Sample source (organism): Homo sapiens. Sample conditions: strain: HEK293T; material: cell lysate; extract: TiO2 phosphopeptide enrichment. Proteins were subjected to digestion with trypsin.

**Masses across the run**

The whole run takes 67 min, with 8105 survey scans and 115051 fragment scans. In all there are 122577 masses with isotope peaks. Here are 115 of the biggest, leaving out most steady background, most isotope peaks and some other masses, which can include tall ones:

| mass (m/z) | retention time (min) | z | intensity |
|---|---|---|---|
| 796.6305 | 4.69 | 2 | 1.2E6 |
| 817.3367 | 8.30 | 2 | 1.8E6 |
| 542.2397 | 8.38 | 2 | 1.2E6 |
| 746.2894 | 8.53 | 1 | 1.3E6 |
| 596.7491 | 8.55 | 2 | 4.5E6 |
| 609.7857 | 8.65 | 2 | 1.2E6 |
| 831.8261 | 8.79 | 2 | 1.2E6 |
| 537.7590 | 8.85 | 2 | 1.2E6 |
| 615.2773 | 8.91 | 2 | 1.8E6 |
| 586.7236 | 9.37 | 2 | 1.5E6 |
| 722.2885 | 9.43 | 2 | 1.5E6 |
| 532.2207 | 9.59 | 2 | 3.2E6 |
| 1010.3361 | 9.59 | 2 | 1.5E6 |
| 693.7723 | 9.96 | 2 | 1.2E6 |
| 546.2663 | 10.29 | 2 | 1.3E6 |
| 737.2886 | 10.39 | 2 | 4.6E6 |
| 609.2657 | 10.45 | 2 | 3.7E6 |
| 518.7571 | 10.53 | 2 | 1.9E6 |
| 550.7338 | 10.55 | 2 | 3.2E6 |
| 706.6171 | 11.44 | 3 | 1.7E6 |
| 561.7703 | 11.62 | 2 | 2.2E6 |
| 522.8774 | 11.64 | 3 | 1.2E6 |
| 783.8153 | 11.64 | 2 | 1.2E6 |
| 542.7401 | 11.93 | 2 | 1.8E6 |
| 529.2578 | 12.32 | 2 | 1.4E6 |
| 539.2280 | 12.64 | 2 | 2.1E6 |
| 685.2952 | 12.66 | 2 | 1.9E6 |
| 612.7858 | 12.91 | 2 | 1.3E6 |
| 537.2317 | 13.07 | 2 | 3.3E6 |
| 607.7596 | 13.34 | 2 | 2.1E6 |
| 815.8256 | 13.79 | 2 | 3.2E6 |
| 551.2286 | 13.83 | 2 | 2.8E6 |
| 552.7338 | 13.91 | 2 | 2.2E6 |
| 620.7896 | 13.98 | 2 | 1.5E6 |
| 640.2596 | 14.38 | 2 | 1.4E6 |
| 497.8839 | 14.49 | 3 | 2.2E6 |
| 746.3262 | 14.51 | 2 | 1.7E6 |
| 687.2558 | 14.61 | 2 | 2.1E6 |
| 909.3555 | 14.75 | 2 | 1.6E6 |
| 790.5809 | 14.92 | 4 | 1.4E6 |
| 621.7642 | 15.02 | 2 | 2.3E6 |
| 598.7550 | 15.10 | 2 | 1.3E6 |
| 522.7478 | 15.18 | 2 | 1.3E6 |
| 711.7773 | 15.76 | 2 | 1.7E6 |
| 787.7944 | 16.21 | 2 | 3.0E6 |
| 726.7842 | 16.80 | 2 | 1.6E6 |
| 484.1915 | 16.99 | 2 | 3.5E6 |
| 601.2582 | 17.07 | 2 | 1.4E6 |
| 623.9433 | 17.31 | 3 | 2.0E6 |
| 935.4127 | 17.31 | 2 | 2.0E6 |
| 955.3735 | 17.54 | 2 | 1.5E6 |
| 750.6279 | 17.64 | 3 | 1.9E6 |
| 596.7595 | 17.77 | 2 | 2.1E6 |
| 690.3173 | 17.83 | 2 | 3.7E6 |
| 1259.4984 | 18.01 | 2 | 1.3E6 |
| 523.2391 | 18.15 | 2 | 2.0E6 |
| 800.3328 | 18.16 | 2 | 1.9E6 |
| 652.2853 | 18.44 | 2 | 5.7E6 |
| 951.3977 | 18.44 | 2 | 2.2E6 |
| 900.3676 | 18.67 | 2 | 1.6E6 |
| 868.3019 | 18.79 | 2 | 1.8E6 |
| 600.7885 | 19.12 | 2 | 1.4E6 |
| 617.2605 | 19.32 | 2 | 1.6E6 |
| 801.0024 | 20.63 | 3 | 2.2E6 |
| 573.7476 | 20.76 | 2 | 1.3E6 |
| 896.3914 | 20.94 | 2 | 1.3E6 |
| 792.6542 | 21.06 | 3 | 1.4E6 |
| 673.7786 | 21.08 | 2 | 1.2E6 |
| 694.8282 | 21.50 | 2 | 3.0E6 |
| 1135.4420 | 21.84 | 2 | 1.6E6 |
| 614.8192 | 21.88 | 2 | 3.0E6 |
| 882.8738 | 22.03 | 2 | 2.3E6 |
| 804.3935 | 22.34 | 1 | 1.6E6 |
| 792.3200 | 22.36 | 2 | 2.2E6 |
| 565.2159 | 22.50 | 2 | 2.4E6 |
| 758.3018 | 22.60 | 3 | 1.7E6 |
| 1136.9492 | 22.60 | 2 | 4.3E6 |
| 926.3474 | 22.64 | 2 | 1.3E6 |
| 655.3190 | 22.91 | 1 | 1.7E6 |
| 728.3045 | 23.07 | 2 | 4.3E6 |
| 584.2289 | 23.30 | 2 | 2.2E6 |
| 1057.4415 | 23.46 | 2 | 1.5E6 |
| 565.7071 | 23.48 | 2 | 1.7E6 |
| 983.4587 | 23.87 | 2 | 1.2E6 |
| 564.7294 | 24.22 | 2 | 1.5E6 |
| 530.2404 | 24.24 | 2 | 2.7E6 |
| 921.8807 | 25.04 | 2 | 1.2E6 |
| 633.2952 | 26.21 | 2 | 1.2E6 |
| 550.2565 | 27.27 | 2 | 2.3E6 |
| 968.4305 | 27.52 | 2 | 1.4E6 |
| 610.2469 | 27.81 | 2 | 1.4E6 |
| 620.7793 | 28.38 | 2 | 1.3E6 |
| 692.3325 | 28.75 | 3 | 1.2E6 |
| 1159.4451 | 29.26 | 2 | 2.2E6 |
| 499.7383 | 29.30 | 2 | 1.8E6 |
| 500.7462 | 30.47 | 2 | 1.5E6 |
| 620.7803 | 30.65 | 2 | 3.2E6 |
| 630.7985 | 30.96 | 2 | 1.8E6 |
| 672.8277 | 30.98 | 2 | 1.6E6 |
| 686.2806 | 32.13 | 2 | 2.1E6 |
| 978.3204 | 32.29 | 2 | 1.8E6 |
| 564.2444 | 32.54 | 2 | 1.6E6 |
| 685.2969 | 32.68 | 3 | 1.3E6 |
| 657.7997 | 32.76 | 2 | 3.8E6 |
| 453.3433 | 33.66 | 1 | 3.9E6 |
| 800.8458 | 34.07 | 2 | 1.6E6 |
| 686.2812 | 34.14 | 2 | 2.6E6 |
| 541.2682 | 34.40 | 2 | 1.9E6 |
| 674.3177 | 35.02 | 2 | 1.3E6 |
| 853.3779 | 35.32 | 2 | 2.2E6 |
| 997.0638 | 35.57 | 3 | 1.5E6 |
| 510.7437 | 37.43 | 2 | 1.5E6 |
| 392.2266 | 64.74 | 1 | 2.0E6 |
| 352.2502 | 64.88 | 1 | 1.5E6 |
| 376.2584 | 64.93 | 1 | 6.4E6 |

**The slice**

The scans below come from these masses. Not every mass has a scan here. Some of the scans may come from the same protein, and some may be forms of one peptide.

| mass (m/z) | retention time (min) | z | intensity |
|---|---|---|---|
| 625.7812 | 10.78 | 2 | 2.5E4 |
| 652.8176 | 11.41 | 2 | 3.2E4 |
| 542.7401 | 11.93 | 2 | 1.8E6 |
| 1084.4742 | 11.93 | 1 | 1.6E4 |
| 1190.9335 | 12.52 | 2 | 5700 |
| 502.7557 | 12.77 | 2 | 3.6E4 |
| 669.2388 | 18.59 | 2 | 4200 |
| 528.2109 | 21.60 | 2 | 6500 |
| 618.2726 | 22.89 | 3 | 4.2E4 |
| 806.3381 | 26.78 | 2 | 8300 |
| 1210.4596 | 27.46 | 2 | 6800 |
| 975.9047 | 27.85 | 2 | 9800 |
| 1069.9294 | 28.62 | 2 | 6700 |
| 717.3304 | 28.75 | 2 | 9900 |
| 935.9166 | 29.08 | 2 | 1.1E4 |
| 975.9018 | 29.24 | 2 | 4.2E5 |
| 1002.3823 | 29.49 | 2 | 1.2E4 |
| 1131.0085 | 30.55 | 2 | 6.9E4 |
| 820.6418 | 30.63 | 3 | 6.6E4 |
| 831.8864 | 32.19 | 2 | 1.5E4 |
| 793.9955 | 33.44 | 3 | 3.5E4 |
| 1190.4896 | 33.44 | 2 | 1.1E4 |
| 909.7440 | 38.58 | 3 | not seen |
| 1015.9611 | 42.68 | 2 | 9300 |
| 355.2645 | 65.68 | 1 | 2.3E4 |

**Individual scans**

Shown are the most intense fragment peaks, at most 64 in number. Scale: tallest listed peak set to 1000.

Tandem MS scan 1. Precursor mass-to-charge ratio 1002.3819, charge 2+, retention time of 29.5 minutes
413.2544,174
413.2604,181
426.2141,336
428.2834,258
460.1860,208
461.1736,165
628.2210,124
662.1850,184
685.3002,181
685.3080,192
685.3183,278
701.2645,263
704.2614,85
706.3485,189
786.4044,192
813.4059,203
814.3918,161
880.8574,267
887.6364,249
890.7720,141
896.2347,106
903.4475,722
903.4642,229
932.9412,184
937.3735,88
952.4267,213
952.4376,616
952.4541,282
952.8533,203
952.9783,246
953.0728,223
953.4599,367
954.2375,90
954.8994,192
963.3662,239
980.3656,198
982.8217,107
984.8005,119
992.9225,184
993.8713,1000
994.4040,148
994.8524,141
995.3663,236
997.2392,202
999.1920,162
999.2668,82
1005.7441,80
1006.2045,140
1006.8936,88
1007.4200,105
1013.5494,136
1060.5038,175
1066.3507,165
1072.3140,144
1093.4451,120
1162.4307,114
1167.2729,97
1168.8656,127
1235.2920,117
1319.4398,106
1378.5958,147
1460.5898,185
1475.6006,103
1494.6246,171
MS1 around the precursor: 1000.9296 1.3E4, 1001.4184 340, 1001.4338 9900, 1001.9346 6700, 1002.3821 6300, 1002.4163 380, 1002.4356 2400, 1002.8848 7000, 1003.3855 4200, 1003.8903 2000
Labelled peaks: 685.3080 y_5, 813.4059 y_6 +K, 994.4040 y_7 +T[+79.9663], 1319.4398 b_10, 993.8713 parent-NH3++
Peptide: NDNDSWDYT[+79.9663]KPY[+79.9663]LGR
Est. probability: 0.30
Competing matches: NDNDSWDY[+79.9663]TKPY[+79.9663]LGR 0.15; NDNDS[+79.9663]WDYTKPY[+79.9663]LGR 0.15
Same sequence; the site is what is uncertain.
Source protein: Heterogeneous nuclear ribonucleoprotein L-like (HNRNPLL, Q8WVV9), if the peptide is right

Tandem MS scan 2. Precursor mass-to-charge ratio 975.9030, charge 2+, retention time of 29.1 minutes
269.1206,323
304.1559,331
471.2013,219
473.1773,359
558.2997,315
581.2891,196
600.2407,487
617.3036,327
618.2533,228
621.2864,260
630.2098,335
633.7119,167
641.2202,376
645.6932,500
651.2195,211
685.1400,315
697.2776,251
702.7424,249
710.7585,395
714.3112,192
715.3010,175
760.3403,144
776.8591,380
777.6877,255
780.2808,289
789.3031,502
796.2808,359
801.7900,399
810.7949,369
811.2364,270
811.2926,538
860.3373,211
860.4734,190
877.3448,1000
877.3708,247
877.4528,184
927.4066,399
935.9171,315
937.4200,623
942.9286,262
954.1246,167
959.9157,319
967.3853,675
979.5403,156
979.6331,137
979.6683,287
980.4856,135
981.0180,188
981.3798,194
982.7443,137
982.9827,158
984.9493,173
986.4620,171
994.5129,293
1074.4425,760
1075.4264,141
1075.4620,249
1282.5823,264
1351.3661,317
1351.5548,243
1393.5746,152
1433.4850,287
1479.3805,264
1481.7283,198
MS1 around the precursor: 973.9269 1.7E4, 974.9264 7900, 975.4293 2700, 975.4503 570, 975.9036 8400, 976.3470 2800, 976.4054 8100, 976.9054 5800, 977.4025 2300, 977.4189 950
Labelled peaks: 304.1559 y_2 +ER, 1074.4425 y_8, 1351.5548 y_10 +NY, 471.2013 b_3 +KVY[+79.9663], 600.2407 b_4 +E, 877.3448 b_6 +NY, 1075.4620 b_8 +PT, 1433.4850 b_10 +Y[+79.9663]D, 860.3373 b_6-NH3, 651.2195 b_9-NH3++, 967.3853 parent-NH3++
Peptide: KVY[+79.9663]ENYPTY[+79.9663]DLTER
Est. probability: 0.85
Competing matches: n/a
Source protein: Protein DEK (DEK, P35659)

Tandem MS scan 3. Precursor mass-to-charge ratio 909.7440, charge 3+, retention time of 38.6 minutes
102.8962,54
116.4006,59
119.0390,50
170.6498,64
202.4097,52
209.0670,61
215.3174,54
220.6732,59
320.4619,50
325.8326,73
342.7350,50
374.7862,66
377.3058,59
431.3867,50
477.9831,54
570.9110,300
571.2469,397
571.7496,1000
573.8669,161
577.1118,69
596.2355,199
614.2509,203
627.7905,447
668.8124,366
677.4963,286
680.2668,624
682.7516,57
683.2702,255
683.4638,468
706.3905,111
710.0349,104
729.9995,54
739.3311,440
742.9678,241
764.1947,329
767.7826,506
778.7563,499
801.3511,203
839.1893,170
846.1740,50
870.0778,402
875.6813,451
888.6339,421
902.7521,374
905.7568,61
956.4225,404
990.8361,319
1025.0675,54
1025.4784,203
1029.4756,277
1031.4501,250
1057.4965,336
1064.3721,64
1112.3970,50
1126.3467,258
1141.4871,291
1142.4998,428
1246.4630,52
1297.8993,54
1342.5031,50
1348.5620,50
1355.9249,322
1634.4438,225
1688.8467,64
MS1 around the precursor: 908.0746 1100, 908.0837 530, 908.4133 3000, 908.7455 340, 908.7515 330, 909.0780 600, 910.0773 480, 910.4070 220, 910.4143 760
Labelled peaks: 801.3511 y_6, 1141.4871 y_9 +PEN, 571.2469 y_9++, 627.7905 y_10++ +L, 614.2509 b_7, 596.2355 b_7-H2O, 683.2702 b_8-H2O
Peptide: GANDQGASGALSSDLELPENPY[+79.9663]SQVK
Est. probability: 0.60
Competing matches: n/a
Source protein: Cingulin (CGN, Q9P2M7), if the peptide is right

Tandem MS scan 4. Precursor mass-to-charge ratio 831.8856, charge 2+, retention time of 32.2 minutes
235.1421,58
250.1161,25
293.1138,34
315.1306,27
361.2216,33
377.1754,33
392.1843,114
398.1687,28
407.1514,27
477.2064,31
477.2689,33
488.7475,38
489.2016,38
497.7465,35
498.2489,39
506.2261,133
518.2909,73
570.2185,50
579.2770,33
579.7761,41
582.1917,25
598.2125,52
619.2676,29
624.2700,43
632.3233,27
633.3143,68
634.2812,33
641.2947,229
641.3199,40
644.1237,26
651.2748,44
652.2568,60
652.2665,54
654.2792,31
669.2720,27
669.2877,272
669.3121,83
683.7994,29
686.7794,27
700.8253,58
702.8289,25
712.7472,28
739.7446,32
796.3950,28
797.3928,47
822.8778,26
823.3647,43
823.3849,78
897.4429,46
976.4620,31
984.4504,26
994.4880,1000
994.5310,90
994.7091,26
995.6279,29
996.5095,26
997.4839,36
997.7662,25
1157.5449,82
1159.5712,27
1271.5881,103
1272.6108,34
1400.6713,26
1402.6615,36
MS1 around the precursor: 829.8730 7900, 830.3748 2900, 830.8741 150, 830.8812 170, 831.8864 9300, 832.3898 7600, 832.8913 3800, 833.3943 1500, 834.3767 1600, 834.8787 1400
Labelled peaks: 518.2909 y_4, 633.3143 y_5 +D, 796.3950 y_6 +Y, 897.4429 y_7 +T, 994.4880 y_8 +P, 497.7465 y_8++, 1157.5449 y_9 +Y, 579.2770 y_9++, 1271.5881 y_10 +N, 700.8253 y_11++ +E, 392.1843 b_3 +VYE, 506.2261 b_4 +N, 669.2877 b_5 +Y, 976.4620 y_8-H2O, 488.7475 y_8-H2O++, 489.2016 b_4-NH3, 651.2748 b_5-H2O, 652.2568 b_5-NH3, 235.1421 a_2, 641.2947 a_5, 822.8778 parent-H2O++, 823.3647 parent-NH3++, 293.1138 YE internal, 570.2185 YENY internal, 498.2489 y_8++ isotope, 579.7761 y_9++ isotope
Peptide: VYENYPTYDLTER
Est. probability: 0.99
Competing matches: n/a
Source protein: Protein DEK (DEK, P35659)

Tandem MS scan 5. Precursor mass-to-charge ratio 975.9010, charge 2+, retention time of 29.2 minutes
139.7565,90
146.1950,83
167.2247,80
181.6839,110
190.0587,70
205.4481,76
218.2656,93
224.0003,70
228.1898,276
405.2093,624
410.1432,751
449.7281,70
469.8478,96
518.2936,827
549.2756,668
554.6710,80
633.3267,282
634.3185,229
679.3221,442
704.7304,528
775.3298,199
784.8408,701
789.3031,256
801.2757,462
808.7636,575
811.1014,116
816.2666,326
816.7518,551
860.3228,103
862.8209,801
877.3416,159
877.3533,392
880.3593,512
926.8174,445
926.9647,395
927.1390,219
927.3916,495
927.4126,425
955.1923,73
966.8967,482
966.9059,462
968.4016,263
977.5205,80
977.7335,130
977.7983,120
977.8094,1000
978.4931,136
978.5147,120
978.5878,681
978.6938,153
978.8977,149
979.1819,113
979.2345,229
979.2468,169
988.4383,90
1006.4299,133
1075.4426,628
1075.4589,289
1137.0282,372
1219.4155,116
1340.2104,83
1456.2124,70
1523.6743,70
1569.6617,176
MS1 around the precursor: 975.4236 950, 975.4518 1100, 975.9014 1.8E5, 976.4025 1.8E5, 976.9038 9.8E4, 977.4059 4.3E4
Labelled peaks: 405.2093 y_3 +TER, 518.2936 y_4 +L, 633.3267 y_5 +D, 634.3185 b_5, 877.3533 b_6 +Y[+79.9663], 860.3228 b_6-NH3, 775.3298 b_12-H3PO4++, 966.8967 parent-H2O++
Peptide: KVYENY[+79.9663]PT[+79.9663]YDLTER
Est. probability: 0.45
Competing matches: KVYENY[+79.9663]PTY[+79.9663]DLTER 0.40
Same sequence; the site is what is uncertain.
Source protein: Protein DEK (DEK, P35659)

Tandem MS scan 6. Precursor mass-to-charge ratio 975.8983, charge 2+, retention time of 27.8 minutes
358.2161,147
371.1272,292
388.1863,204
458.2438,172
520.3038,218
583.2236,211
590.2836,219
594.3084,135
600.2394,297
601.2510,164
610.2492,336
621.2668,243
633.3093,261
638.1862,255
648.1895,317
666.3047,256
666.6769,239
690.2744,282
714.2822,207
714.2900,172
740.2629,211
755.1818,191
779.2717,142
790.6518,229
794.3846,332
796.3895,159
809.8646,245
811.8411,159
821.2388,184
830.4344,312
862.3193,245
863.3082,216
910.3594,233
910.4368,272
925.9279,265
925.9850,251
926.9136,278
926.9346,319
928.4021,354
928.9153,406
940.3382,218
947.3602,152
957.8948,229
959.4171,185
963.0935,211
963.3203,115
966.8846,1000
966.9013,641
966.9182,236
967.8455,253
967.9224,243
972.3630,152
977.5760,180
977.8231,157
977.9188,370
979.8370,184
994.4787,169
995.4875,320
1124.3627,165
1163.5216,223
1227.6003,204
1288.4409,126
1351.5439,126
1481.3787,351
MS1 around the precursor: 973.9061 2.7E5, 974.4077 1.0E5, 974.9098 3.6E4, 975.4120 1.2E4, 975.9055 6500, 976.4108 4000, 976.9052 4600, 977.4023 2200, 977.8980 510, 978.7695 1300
Against scan 4, this peptide measures about 288.03 Da heavier. The peaks in common include that scan's y_5, y_6 and y_8.
Labelled peaks: 633.3093 y_5, 796.3895 y_6 +Y, 994.4787 y_8 +PT, 1351.5439 y_10 +NY[+79.9663], 862.3193 y_12++ +Y[+79.9663]E, 600.2394 b_4, 714.2822 b_5 +N, 388.1863 y_3-NH3, 610.2492 y_9-H2O++, 583.2236 b_4-NH3, 926.9136 parent-H3PO4++, 966.9013 parent-H2O++
Peptide: KVY[+79.9663]ENY[+79.9663]PTYDLTER
Est. probability: 0.90
Competing matches: n/a
Source protein: Protein DEK (DEK, P35659)

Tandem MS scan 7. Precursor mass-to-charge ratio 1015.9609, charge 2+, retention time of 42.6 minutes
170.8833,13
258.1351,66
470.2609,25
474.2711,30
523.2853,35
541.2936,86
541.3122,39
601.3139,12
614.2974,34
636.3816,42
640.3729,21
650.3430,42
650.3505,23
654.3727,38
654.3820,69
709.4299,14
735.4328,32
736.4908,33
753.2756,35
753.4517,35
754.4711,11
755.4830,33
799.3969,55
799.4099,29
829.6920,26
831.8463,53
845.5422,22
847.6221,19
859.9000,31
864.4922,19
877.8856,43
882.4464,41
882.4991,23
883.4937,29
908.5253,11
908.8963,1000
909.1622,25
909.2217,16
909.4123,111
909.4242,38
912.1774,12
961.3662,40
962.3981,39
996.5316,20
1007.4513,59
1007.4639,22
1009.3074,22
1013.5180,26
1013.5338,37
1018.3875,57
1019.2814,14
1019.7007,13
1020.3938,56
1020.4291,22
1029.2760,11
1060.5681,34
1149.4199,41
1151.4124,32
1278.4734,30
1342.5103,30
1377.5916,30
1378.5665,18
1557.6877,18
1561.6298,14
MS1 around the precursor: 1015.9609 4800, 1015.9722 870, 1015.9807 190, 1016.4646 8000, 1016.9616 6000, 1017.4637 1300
Labelled peaks: 474.2711 y_4, 961.3662 y_7 +DEY[+79.9663], 1018.3875 y_8 +G, 1149.4199 y_9 +M, 1278.4734 y_10 +E, 908.8963 y_16++, 470.2609 b_5, 541.2936 b_6 +A, 654.3820 b_7 +L, 753.4517 b_8 +V, 882.4991 b_9 +E, 1013.5338 b_10 +M, 523.2853 b_6-H2O, 735.4328 b_8-H2O, 864.4922 b_9-H2O, 1007.4513 parent-NH3++
Peptide: TIPGTALVEMGDEY[+79.9663]AVER
Est. probability: 0.99
Competing matches: n/a
Source protein: Heterogeneous nuclear ribonucleoprotein L-like (HNRNPLL, Q8WVV9)

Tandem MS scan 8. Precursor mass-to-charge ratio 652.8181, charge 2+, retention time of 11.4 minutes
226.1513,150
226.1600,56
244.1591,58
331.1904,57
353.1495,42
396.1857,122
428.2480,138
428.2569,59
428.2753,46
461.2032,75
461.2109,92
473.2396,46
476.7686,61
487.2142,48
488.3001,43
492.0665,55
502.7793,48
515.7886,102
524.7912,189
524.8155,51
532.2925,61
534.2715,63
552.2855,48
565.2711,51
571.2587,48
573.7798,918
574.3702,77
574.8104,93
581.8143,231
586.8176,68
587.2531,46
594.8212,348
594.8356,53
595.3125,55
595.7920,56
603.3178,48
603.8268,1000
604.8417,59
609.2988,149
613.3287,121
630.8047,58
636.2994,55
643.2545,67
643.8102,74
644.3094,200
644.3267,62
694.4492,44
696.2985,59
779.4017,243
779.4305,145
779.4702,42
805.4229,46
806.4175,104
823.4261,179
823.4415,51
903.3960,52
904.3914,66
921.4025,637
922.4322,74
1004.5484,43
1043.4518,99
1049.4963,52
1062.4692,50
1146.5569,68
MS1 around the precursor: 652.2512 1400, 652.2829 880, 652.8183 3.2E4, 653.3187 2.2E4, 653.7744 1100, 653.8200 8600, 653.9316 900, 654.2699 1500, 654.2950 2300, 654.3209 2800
Labelled peaks: no assignments
Peptide: no peptide assigned

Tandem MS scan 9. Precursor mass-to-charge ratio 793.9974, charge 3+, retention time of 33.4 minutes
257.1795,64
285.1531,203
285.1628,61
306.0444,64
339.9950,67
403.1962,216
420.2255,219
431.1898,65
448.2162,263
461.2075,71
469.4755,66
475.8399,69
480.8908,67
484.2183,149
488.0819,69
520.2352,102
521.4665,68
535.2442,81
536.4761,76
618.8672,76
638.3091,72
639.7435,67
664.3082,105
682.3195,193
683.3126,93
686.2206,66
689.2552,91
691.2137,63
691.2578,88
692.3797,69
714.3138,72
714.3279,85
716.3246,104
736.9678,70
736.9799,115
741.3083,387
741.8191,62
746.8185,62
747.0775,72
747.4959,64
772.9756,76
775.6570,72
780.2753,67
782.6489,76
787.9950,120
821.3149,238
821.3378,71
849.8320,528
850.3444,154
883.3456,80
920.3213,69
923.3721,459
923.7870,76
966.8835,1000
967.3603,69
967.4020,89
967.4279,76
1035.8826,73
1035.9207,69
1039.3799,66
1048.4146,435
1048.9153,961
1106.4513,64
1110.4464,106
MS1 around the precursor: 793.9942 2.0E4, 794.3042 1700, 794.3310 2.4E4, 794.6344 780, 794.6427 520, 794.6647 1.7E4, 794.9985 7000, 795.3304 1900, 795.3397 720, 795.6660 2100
Labelled peaks: 520.2352 y_5, 714.3138 y_7 +GH, 741.3083 y_13++, 821.3149 y_14++ +C[+57.0215], 849.8320 y_15++ +G, 923.3721 y_16++ +F, 966.8835 y_17++ +S, 1048.4146 y_18++ +Y, 736.9678 y_19+++ +L, 285.1531 b_3 +GNL, 448.2162 b_4 +Y, 535.2442 b_5 +S, 682.3195 b_6 +F, 431.1898 b_4-NH3, 664.3082 b_6-H2O, 420.2255 a_4, 787.9950 parent-H2O+++, 1048.9153 y_18++ isotope
Peptide: GNLYSFGC[+57.0215]PEY[+79.9663]GQLGHNSDGK
Est. probability: 0.90
Competing matches: n/a
Source protein: Protein RCC2 (RCC2, Q9P258)

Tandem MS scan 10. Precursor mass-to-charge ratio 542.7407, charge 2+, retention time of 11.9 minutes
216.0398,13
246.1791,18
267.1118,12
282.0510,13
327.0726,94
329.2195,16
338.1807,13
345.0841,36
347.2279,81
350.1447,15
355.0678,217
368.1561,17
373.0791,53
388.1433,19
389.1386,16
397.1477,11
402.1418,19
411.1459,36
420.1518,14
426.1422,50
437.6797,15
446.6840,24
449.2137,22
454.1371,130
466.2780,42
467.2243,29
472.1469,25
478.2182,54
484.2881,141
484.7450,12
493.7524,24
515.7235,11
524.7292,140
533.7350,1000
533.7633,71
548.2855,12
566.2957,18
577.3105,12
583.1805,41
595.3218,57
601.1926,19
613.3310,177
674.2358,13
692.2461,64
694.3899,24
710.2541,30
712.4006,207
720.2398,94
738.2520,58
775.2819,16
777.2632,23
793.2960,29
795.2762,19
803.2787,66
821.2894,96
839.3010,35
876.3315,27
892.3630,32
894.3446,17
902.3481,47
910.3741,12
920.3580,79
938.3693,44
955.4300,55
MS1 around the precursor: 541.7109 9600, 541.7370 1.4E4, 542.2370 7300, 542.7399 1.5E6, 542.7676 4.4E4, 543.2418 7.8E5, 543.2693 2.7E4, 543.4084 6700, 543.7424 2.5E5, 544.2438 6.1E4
Labelled peaks: 246.1791 y_2 +VK, 347.2279 y_3 +T, 484.2881 y_4 +H, 613.3310 y_5 +E, 712.4006 y_6 +V, 955.4300 y_7 +Y[+79.9663], 478.2182 y_7++, 373.0791 b_2 +EY[+79.9663], 472.1469 b_3 +V, 601.1926 b_4 +E, 738.2520 b_5 +H, 839.3010 b_6 +T, 420.1518 b_6++, 938.3693 b_7 +V, 329.2195 y_3-H2O, 466.2780 y_4-H2O, 595.3218 y_5-H2O, 694.3899 y_6-H2O, 355.0678 b_2-H2O, 454.1371 b_3-H2O, 583.1805 b_4-H2O, 720.2398 b_5-H2O, 821.2894 b_6-H2O, 411.1459 b_6-H2O++, 920.3580 b_7-H2O, 345.0841 a_2, 710.2541 a_5, 910.3741 a_7, 493.7524 parent-H3PO4++, 533.7350 parent-H2O++, 338.1807 HTV internal, 350.1447 EHT-H2O internal, 368.1561 EHT internal, 467.2243 VEHT internal
Peptide: EY[+79.9663]VEHTVK
Est. probability: 0.99
Competing matches: n/a
Source protein: DnaJ homolog subfamily C member 8 (DNAJC8, O75937)

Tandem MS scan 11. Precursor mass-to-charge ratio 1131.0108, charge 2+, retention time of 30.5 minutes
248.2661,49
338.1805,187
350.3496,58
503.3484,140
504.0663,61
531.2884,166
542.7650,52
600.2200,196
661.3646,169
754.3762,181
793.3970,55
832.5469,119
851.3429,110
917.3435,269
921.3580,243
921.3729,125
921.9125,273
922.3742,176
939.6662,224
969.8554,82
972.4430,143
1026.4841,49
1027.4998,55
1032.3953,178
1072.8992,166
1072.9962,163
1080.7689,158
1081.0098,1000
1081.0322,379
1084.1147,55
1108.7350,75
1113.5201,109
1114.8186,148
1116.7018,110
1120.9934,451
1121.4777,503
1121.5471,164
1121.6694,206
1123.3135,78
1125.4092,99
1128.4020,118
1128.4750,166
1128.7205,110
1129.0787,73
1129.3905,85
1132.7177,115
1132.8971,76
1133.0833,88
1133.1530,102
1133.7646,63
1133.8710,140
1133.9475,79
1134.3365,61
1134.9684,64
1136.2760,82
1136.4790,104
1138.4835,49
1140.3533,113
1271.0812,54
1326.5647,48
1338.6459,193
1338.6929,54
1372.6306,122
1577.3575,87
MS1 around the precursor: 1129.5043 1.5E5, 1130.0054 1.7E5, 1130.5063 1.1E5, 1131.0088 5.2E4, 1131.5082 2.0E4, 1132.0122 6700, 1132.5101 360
Labelled peaks: no assignments
Peptide: no peptide assigned

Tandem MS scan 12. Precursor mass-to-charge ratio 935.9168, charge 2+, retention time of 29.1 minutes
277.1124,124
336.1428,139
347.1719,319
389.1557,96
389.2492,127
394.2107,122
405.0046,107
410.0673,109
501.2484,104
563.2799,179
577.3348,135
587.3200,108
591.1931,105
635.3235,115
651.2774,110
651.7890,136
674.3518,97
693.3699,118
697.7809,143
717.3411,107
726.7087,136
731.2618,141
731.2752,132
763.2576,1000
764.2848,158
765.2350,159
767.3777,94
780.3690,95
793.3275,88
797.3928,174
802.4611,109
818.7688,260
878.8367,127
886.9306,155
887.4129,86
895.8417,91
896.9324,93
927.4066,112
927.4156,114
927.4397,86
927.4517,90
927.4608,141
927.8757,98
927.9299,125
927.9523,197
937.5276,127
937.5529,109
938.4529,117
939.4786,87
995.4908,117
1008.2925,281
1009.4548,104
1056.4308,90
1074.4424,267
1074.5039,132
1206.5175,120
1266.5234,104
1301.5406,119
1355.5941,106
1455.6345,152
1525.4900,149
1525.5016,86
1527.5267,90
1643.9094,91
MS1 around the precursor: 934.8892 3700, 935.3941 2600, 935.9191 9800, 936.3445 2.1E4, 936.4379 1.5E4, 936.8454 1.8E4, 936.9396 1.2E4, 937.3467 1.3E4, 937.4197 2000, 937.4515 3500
Labelled peaks: 1074.4424 y_8, 797.3928 b_6, 995.4908 b_8 +PT, 1056.4308 y_8-H2O, 780.3690 b_6-NH3, 886.9306 parent-H3PO4++, 927.4066 parent-NH3++
Peptide: KVYENYPTY[+79.9663]DLTER
Est. probability: 0.50
Competing matches: KVYENYPTYDLT[+79.9663]ER 0.05
Same sequence; the site is what is uncertain.
Source protein: Protein DEK (DEK, P35659), if the peptide is right

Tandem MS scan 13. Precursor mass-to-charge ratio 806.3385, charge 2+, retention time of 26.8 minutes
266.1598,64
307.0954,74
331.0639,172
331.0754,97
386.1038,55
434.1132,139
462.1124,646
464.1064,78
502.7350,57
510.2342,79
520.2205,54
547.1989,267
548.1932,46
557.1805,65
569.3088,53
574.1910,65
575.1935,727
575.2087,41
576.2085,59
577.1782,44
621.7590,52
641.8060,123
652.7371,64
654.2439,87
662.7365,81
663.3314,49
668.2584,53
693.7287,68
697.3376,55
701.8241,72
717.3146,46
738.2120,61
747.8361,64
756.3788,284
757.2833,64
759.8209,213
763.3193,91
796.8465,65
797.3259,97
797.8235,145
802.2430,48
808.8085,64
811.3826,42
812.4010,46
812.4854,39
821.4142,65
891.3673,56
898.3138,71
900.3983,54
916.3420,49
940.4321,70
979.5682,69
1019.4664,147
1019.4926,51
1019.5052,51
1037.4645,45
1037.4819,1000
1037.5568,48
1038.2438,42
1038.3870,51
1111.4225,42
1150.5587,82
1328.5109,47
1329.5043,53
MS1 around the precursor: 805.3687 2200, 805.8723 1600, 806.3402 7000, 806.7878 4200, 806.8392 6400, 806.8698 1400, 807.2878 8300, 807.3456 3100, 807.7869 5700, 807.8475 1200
Labelled peaks: 697.3376 y_5, 811.3826 y_6 +N, 940.4321 y_7 +E, 1037.4819 y_8 +P, 1150.5587 y_9 +I, 331.0639 b_2 +SY[+79.9663], 462.1124 b_3 +M, 575.1935 b_4 +I, 1328.5109 b_10, 266.1598 y_2-H2O, 1019.4664 y_8-H2O, 510.2342 y_8-H2O++, 557.1805 b_4-H2O, 654.2439 b_5-H2O, 898.3138 b_7-NH3, 434.1132 a_3, 547.1989 a_4, 797.3259 parent-H2O++, 797.8235 parent-NH3++, 1329.5043 b_10 isotope
Peptide: SY[+79.9663]MIPENEFHHK
Est. probability: 0.99
Competing matches: n/a
Source protein: THO complex subunit 2 (THOC2, Q8NI27)

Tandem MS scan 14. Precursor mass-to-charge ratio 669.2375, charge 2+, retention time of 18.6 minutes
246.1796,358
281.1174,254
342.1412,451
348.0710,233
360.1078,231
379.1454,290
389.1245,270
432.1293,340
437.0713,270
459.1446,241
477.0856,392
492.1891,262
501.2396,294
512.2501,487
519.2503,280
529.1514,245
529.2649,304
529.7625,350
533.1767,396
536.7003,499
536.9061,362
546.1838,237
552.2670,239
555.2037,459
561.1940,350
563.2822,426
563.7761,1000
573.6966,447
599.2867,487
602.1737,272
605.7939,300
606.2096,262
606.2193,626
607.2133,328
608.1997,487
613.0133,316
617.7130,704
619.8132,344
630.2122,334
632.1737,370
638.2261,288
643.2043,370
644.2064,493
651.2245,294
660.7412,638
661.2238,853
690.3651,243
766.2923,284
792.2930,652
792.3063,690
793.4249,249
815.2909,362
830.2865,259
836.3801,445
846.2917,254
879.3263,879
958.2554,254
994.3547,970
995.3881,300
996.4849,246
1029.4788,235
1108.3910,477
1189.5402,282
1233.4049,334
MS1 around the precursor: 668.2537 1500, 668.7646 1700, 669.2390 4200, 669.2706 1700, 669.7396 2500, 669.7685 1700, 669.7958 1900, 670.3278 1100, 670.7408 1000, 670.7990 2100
Labelled peaks: 606.2193 y_4, 792.2930 y_5 +W, 879.3263 y_6 +S, 994.3547 y_7 +D, 1108.3910 y_8 +N, 459.1446 b_4, 546.1838 b_5 +S, 529.1514 b_5-NH3
Peptide: NDNDSWDY[+79.9663]TK
Est. probability: 0.99
Competing matches: n/a
Source protein: Heterogeneous nuclear ribonucleoprotein L-like (HNRNPLL, Q8WVV9)

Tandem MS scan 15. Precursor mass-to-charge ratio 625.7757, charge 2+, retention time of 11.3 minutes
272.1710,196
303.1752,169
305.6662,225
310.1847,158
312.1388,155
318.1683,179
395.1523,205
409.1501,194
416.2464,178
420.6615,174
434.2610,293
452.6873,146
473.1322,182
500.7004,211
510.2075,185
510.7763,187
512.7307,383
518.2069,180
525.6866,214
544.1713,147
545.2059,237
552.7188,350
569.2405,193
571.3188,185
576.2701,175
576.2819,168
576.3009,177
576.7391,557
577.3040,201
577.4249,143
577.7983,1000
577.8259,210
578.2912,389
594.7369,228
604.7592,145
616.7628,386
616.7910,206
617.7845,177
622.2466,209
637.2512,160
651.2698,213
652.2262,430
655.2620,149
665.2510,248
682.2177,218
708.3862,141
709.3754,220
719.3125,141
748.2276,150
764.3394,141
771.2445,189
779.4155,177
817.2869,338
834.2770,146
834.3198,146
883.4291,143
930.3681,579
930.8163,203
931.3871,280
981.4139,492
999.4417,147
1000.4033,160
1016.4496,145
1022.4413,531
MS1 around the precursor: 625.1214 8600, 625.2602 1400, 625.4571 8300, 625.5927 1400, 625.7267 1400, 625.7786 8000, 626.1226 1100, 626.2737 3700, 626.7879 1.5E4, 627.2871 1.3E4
Labelled peaks: 434.2610 y_4, 571.3188 y_5 +H, 708.3862 y_6 +H, 779.4155 y_7 +A, 1022.4413 y_8 +Y[+79.9663], 817.2869 b_6, 409.1501 b_6++, 930.3681 b_7 +I, 552.7188 b_9++ +SS, 416.2464 y_4-H2O, 616.7628 parent-H2O++
Peptide: PMY[+79.9663]AHHISSK
Est. probability: 0.99
Competing matches: n/a
Source protein: THO complex subunit 2 (THOC2, Q8NI27)

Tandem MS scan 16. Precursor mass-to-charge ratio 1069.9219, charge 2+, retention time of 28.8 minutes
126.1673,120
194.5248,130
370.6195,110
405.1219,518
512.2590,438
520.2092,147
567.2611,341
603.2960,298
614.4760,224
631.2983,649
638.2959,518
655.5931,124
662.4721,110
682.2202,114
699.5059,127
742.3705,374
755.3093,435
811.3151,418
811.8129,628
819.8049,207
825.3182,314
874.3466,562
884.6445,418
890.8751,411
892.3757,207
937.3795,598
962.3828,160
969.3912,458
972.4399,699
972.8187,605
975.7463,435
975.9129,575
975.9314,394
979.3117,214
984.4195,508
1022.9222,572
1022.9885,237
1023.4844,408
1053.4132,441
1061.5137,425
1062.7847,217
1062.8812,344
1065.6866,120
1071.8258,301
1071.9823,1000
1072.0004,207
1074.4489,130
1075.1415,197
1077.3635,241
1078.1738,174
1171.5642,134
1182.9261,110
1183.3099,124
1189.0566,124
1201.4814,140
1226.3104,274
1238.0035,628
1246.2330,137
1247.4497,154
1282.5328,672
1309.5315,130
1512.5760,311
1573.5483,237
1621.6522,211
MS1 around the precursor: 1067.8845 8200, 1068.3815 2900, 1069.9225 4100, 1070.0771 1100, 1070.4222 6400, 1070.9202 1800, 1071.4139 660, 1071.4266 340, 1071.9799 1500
Labelled peaks: 567.2611 y_5, 638.2959 y_6 +A, 1247.4497 y_11, 1621.6522 y_14 +LTC[+57.0215], 811.3151 y_14++, 405.1219 b_4, 631.2983 b_6 +LL, 892.3757 b_8 +TC[+57.0215], 1309.5315 y_12-H3PO4, 874.3466 b_8-H2O, 811.8129 y_14++ isotope
Peptide: SDSDLLTC[+57.0215]S[+79.9663]PTEDATM[+15.9949]GSR
Est. probability: 0.55
Competing matches: SDSDLLTC[+57.0215]SPT[+79.9663]EDATM[+15.9949]GSR 0.35
Same sequence; the site is what is uncertain.
Source protein: Ankyrin repeat and SAM domain-containing protein 1A (ANKS1A, Q92625)

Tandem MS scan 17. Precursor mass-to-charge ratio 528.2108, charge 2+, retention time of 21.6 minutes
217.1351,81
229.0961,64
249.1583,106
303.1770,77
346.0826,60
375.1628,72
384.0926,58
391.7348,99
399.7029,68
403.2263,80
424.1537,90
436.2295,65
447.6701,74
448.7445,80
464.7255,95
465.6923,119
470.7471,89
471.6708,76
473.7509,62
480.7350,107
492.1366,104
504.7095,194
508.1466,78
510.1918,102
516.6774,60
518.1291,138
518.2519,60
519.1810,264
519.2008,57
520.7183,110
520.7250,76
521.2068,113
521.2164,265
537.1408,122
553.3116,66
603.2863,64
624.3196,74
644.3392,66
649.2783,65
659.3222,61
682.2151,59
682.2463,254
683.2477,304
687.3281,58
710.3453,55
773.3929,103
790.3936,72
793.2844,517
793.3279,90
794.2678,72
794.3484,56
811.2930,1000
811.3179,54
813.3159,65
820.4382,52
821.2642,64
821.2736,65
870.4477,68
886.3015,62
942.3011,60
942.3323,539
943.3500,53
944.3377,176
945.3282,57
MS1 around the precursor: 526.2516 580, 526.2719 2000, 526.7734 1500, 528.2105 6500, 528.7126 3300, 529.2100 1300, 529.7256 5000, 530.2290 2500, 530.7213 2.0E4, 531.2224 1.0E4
Labelled peaks: 519.1810 y_3 +Y[+79.9663]EK, 682.2463 y_4 +Y, 811.2930 y_5 +E, 942.3323 y_6 +M, 471.6708 y_6++, 793.2844 y_5-H2O, 794.2678 y_5-NH3, 217.1351 a_2, 519.2008 parent-H2O++, 424.1537 MEY internal
Peptide: IMEYY[+79.9663]EK
Est. probability: 0.95
Competing matches: n/a
Source protein: V-type proton ATPase subunit E 1 (ATP6V1E1, P36543) (or a close relative)

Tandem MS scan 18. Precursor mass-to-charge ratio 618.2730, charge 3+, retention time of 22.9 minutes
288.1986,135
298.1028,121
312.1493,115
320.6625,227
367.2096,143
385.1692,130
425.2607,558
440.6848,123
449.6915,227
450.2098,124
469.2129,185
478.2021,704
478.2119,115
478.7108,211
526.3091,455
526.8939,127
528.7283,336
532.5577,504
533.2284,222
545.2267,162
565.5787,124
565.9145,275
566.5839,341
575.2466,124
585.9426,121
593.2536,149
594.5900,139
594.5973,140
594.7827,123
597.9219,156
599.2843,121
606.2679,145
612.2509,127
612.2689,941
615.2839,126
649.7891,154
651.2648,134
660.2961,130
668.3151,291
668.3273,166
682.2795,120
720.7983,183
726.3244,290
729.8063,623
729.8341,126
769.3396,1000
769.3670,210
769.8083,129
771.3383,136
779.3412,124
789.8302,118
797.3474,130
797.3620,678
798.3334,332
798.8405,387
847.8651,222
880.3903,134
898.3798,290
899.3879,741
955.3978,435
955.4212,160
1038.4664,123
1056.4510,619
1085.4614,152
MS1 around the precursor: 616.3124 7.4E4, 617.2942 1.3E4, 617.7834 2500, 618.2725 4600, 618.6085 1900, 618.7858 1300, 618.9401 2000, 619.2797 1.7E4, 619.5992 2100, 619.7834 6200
Labelled peaks: 288.1986 y_2 +IR, 425.2607 y_3 +H, 526.3091 y_4 +T, 769.3396 y_5 +Y[+79.9663], 385.1692 y_5++, 898.3798 y_6 +E, 449.6915 y_6++, 955.3978 y_7 +G, 478.2021 y_7++, 1056.4510 y_8 +T, 528.7283 y_8++, 593.2536 y_9++ +E, 649.7891 y_10++ +L, 729.8063 y_11++ +C[+57.0215], 798.3334 y_12++ +H, 532.5577 y_12+++, 847.8651 y_13++ +V, 565.5787 y_13+++, 594.5900 y_14+++ +S, 668.3151 b_6, 797.3620 b_7 +E, 955.4212 b_9 +TG, 478.2119 b_9++, 440.6848 y_6-H2O++, 720.7983 y_11-H2O++, 789.8302 y_12-NH3++, 779.3412 b_7-H2O, 880.3903 b_8-H2O, 469.2129 b_9-H2O++, 769.3670 a_7, 612.2689 parent-H2O+++, 798.8405 y_12++ isotope
Peptide: ASVHC[+57.0215]LETGEY[+79.9663]THIR
Est. probability: 0.99
Competing matches: n/a
Source protein: THO complex subunit 2 (THOC2, Q8NI27)

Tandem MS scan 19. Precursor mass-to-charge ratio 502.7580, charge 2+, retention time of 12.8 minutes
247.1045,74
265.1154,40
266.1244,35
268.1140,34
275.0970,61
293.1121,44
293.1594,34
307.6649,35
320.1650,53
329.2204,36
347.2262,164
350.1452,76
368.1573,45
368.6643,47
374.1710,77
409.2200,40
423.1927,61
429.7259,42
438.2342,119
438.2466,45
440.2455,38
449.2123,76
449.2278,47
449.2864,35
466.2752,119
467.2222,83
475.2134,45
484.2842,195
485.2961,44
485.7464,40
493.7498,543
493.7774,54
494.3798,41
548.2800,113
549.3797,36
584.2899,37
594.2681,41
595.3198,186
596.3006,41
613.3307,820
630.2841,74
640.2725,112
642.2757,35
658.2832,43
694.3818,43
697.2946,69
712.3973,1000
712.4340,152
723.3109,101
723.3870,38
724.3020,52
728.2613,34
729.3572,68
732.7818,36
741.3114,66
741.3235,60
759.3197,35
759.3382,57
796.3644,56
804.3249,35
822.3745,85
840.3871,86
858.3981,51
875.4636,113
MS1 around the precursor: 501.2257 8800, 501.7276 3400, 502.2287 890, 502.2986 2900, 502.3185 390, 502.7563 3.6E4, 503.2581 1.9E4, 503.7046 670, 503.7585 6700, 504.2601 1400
Compared with scan 10, this peptide measures about 79.97 Da lighter. Shared peaks include scan 10's y_3, y_4, y_5 and y_6. Moved by the same mass: scan 10's b_2 to 293.1121, b_5 to 658.2832, b_6 to 759.3382, b_7 to 858.3981, y_7 to 875.4636.
Labelled peaks: 347.2262 y_3 +TVK, 484.2842 y_4 +H, 613.3307 y_5 +E, 712.3973 y_6 +V, 875.4636 y_7 +Y, 438.2342 y_7++, 293.1121 b_2 +EY, 658.2832 b_5 +VEH, 759.3382 b_6 +T, 858.3981 b_7 +V, 329.2204 y_3-H2O, 466.2752 y_4-H2O, 595.3198 y_5-H2O, 596.3006 y_5-NH3, 694.3818 y_6-H2O, 429.7259 y_7-NH3++, 374.1710 b_3-H2O, 640.2725 b_5-H2O, 741.3235 b_6-H2O, 840.3871 b_7-H2O, 265.1154 a_2, 630.2841 a_5, 493.7498 parent-H2O++, 350.1452 EHT-H2O internal, 368.1573 EHT internal, 467.2222 VEHT internal
Peptide: EYVEHTVK
Est. probability: 0.99
Competing matches: n/a
Source protein: DnaJ homolog subfamily C member 8 (DNAJC8, O75937)

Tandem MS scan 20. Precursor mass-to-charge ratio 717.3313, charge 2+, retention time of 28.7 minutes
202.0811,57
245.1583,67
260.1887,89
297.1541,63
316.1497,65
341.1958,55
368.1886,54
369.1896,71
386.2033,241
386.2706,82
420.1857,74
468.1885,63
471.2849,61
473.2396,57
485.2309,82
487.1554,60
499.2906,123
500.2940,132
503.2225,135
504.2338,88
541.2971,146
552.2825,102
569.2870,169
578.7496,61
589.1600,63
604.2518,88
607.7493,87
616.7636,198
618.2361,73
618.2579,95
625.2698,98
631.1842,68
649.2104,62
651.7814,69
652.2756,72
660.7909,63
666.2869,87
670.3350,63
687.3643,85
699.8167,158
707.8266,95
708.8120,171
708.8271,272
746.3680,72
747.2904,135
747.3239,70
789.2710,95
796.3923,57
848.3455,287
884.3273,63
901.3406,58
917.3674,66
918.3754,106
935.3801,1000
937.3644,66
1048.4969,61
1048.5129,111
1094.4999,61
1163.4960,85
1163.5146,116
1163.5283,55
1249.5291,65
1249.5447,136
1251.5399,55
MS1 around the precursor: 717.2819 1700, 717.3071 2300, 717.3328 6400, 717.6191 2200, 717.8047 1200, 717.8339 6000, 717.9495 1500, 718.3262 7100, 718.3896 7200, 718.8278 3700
Labelled peaks: 503.2225 y_3 +Y[+79.9663]IK, 618.2579 y_4 +D, 747.2904 y_5 +E, 848.3455 y_6 +T, 935.3801 y_7 +S, 468.1885 y_7++, 1249.5291 y_10 +SNL, 625.2698 y_10++, 660.7909 y_11++ +A, 386.2033 b_4, 499.2906 b_5 +L, 687.3643 b_7 +ST, 917.3674 y_7-H2O, 616.7636 y_10-NH3++, 651.7814 y_11-H2O++, 652.2756 y_11-NH3++, 368.1886 b_4-H2O, 569.2870 b_6-NH3, 670.3350 b_7-NH3, 708.8120 parent-NH3++, 202.0811 SN internal
Peptide: LASNLSTEDY[+79.9663]IK
Est. probability: 0.99
Competing matches: n/a
Source protein: THO complex subunit 2 (THOC2, Q8NI27)

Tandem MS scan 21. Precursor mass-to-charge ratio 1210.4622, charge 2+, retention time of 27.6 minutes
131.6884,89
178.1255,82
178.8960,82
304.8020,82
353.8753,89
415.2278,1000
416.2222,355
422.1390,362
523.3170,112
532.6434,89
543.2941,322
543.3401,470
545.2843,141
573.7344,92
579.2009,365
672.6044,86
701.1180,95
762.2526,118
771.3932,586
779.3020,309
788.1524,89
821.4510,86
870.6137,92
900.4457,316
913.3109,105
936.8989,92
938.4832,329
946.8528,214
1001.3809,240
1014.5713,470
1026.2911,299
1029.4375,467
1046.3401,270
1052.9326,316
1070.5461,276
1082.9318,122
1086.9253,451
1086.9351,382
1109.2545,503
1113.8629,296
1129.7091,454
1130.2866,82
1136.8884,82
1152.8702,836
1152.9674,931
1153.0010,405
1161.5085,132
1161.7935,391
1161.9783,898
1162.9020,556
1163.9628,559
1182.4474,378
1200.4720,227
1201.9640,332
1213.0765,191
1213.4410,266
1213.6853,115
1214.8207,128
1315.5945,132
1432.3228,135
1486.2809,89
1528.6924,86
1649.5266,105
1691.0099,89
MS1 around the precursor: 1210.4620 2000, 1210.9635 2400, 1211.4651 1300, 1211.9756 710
Labelled peaks: 415.2278 y_5, 543.2941 y_7 +GA, 771.3932 y_9 +LD, 900.4457 y_10 +E, 1070.5461 y_12 +GL, 1086.9351 y_24++, 422.1390 b_4, 1649.5266 b_17, 1201.9640 parent-NH3++
Peptide: C[+57.0215]SSSSGGGSS[+79.9663]GDEDGLELDGAPGGGK
Est. probability: 0.25
Competing matches: C[+57.0215]SSSS[+79.9663]GGGSSGDEDGLELDGAPGGGK 0.25; C[+57.0215]SSSSGGGS[+79.9663]SGDEDGLELDGAPGGGK 0.20; C[+57.0215]SSS[+79.9663]SGGGSSGDEDGLELDGAPGGGK 0.10
Same sequence; the site is what is uncertain.
Source protein: Protein RCC2 (RCC2, Q9P258), if the peptide is right

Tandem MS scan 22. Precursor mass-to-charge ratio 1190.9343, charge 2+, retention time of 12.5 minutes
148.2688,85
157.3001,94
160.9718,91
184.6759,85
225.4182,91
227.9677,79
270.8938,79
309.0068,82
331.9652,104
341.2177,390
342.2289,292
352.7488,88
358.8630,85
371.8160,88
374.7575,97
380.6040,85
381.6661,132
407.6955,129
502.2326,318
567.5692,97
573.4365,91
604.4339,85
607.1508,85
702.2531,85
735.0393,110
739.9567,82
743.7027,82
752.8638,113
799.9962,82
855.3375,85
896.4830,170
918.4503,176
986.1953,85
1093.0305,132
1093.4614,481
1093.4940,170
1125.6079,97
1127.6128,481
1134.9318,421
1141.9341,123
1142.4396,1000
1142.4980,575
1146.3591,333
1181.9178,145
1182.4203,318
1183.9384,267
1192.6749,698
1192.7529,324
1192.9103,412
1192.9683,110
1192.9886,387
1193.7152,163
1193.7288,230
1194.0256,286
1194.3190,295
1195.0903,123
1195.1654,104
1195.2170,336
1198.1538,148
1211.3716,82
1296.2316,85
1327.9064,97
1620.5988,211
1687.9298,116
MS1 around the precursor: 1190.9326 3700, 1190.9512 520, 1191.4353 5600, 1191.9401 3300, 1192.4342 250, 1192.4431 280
Labelled peaks: 341.2177 y_3 +PPK, 1194.3190 b_9, 1211.3716 b_10-H3PO4, 1141.9341 parent-H3PO4++, 1181.9178 parent-H2O++, 1182.4203 parent-NH3++
Peptide: NKEES[+79.9663]S[+79.9663]DDEDKESEEEPPK
Est. probability: 0.55
Competing matches: n/a
Source protein: Protein DEK (DEK, P35659), if the peptide is right

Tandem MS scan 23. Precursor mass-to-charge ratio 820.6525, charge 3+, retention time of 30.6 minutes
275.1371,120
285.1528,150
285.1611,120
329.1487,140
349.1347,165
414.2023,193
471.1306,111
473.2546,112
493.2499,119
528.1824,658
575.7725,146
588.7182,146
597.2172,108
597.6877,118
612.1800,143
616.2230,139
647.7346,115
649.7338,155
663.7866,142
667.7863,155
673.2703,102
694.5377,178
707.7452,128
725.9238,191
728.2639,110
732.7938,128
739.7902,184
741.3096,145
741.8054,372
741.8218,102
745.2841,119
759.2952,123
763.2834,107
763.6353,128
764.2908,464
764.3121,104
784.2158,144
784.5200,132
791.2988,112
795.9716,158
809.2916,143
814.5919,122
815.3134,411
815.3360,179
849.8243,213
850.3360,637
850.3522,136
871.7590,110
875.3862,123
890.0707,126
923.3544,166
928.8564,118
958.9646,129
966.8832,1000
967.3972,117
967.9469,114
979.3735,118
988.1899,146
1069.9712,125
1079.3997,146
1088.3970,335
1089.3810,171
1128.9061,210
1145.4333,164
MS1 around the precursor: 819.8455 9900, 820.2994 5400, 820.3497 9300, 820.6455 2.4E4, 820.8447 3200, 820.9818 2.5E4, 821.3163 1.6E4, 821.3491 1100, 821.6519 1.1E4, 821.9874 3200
Relative to scan 9, this peptide measures about 79.97 Da heavier. The peaks in common include scan 9's b_3, y_13++, y_15++, y_16++ and y_17++. Moved by the same mass, divided by the ion's charge: that scan's b_4 to 528.1824, y_18++ to 1088.3970.
Labelled peaks: 329.1487 y_6++, 414.2023 y_8++ +LG, 741.3096 y_13++, 849.8243 y_15++ +GC[+57.0215], 923.3544 y_16++ +F, 966.8832 y_17++ +S, 1088.3970 y_18++ +Y[+79.9663], 285.1528 b_3 +GNL, 528.1824 b_4 +Y[+79.9663], 1128.9061 b_19++, 732.7938 y_13-NH3++, 1079.3997 y_18-H2O++, 597.2172 b_5-H2O
Peptide: GNLY[+79.9663]SFGC[+57.0215]PEY[+79.9663]GQLGHNSDGK
Est. probability: 0.90
Competing matches: n/a
Source protein: Protein RCC2 (RCC2, Q9P258)

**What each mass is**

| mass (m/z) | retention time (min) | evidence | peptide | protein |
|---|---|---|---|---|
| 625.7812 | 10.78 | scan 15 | PMY[+79.9663]AHHISSK | THOC2 |
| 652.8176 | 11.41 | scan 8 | unlabelled | - |
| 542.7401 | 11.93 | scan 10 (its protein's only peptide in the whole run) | EY[+79.9663]VEHTVK | DNAJC8 (rests on one peptide) |
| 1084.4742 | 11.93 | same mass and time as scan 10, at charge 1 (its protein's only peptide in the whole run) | EY[+79.9663]VEHTVK | DNAJC8 (rests on one peptide) |
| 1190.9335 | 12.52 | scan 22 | NKEES[+79.9663]S[+79.9663]DDEDKESEEEPPK (uncertain) | DEK, if the peptide is right |
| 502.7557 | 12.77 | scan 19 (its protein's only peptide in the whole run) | EYVEHTVK | DNAJC8 (rests on one peptide) |
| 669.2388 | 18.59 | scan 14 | NDNDSWDY[+79.9663]TK | HNRNPLL |
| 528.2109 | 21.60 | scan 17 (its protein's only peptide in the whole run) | IMEYY[+79.9663]EK | ATP6V1E1 (or a close relative) (rests on one peptide) |
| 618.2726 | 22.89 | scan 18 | ASVHC[+57.0215]LETGEY[+79.9663]THIR | THOC2 |
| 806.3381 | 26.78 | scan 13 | SY[+79.9663]MIPENEFHHK | THOC2 |
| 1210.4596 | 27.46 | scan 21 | C[+57.0215]SSSSGGGSS[+79.9663]GDEDGLELDGAPGGGK (only a guess) | RCC2, if the peptide is right |
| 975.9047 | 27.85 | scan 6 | KVY[+79.9663]ENY[+79.9663]PTYDLTER | DEK |
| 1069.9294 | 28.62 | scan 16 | SDSDLLTC[+57.0215]S[+79.9663]PTEDATM[+15.9949]GSR (site uncertain) | ANKS1A |
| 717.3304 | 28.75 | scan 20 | LASNLSTEDY[+79.9663]IK | THOC2 |
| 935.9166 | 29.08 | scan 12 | KVYENYPTY[+79.9663]DLTER (uncertain) | DEK, if the peptide is right |
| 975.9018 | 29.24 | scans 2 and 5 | KVY[+79.9663]ENYPTY[+79.9663]DLTER | DEK |
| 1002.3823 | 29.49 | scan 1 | NDNDSWDYT[+79.9663]KPY[+79.9663]LGR (only a guess) | HNRNPLL, if the peptide is right |
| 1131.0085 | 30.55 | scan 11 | unlabelled | - |
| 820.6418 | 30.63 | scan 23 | GNLY[+79.9663]SFGC[+57.0215]PEY[+79.9663]GQLGHNSDGK | RCC2 |
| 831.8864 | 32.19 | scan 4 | VYENYPTYDLTER | DEK |
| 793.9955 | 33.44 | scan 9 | GNLYSFGC[+57.0215]PEY[+79.9663]GQLGHNSDGK | RCC2 |
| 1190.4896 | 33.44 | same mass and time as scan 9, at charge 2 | GNLYSFGC[+57.0215]PEY[+79.9663]GQLGHNSDGK | RCC2 |
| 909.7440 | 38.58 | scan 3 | GANDQGASGALSSDLELPENPY[+79.9663]SQVK (uncertain) | CGN, if the peptide is right |
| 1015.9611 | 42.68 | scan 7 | TIPGTALVEMGDEY[+79.9663]AVER | HNRNPLL |
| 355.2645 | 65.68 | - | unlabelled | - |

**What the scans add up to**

- Scans 2, 4, 5 and 6: 2 peptides of Protein DEK (DEK, P35659). These scans cover residues 349-362 of its 375 residues. Scans 12 and 22 may belong here too.
- Scans 7 and 14: 2 peptides of Heterogeneous nuclear ribonucleoprotein L-like (HNRNPLL, Q8WVV9). These scans cover residues 252-261 and 370-387 of its 542 residues. Scan 1 may belong here too.
- Scans 13, 15, 18 and 20: 4 peptides of THO complex subunit 2 (THOC2, Q8NI27). These scans cover residues 784-795, 820-829, 1107-1121 and 1178-1189 of its 1593 residues.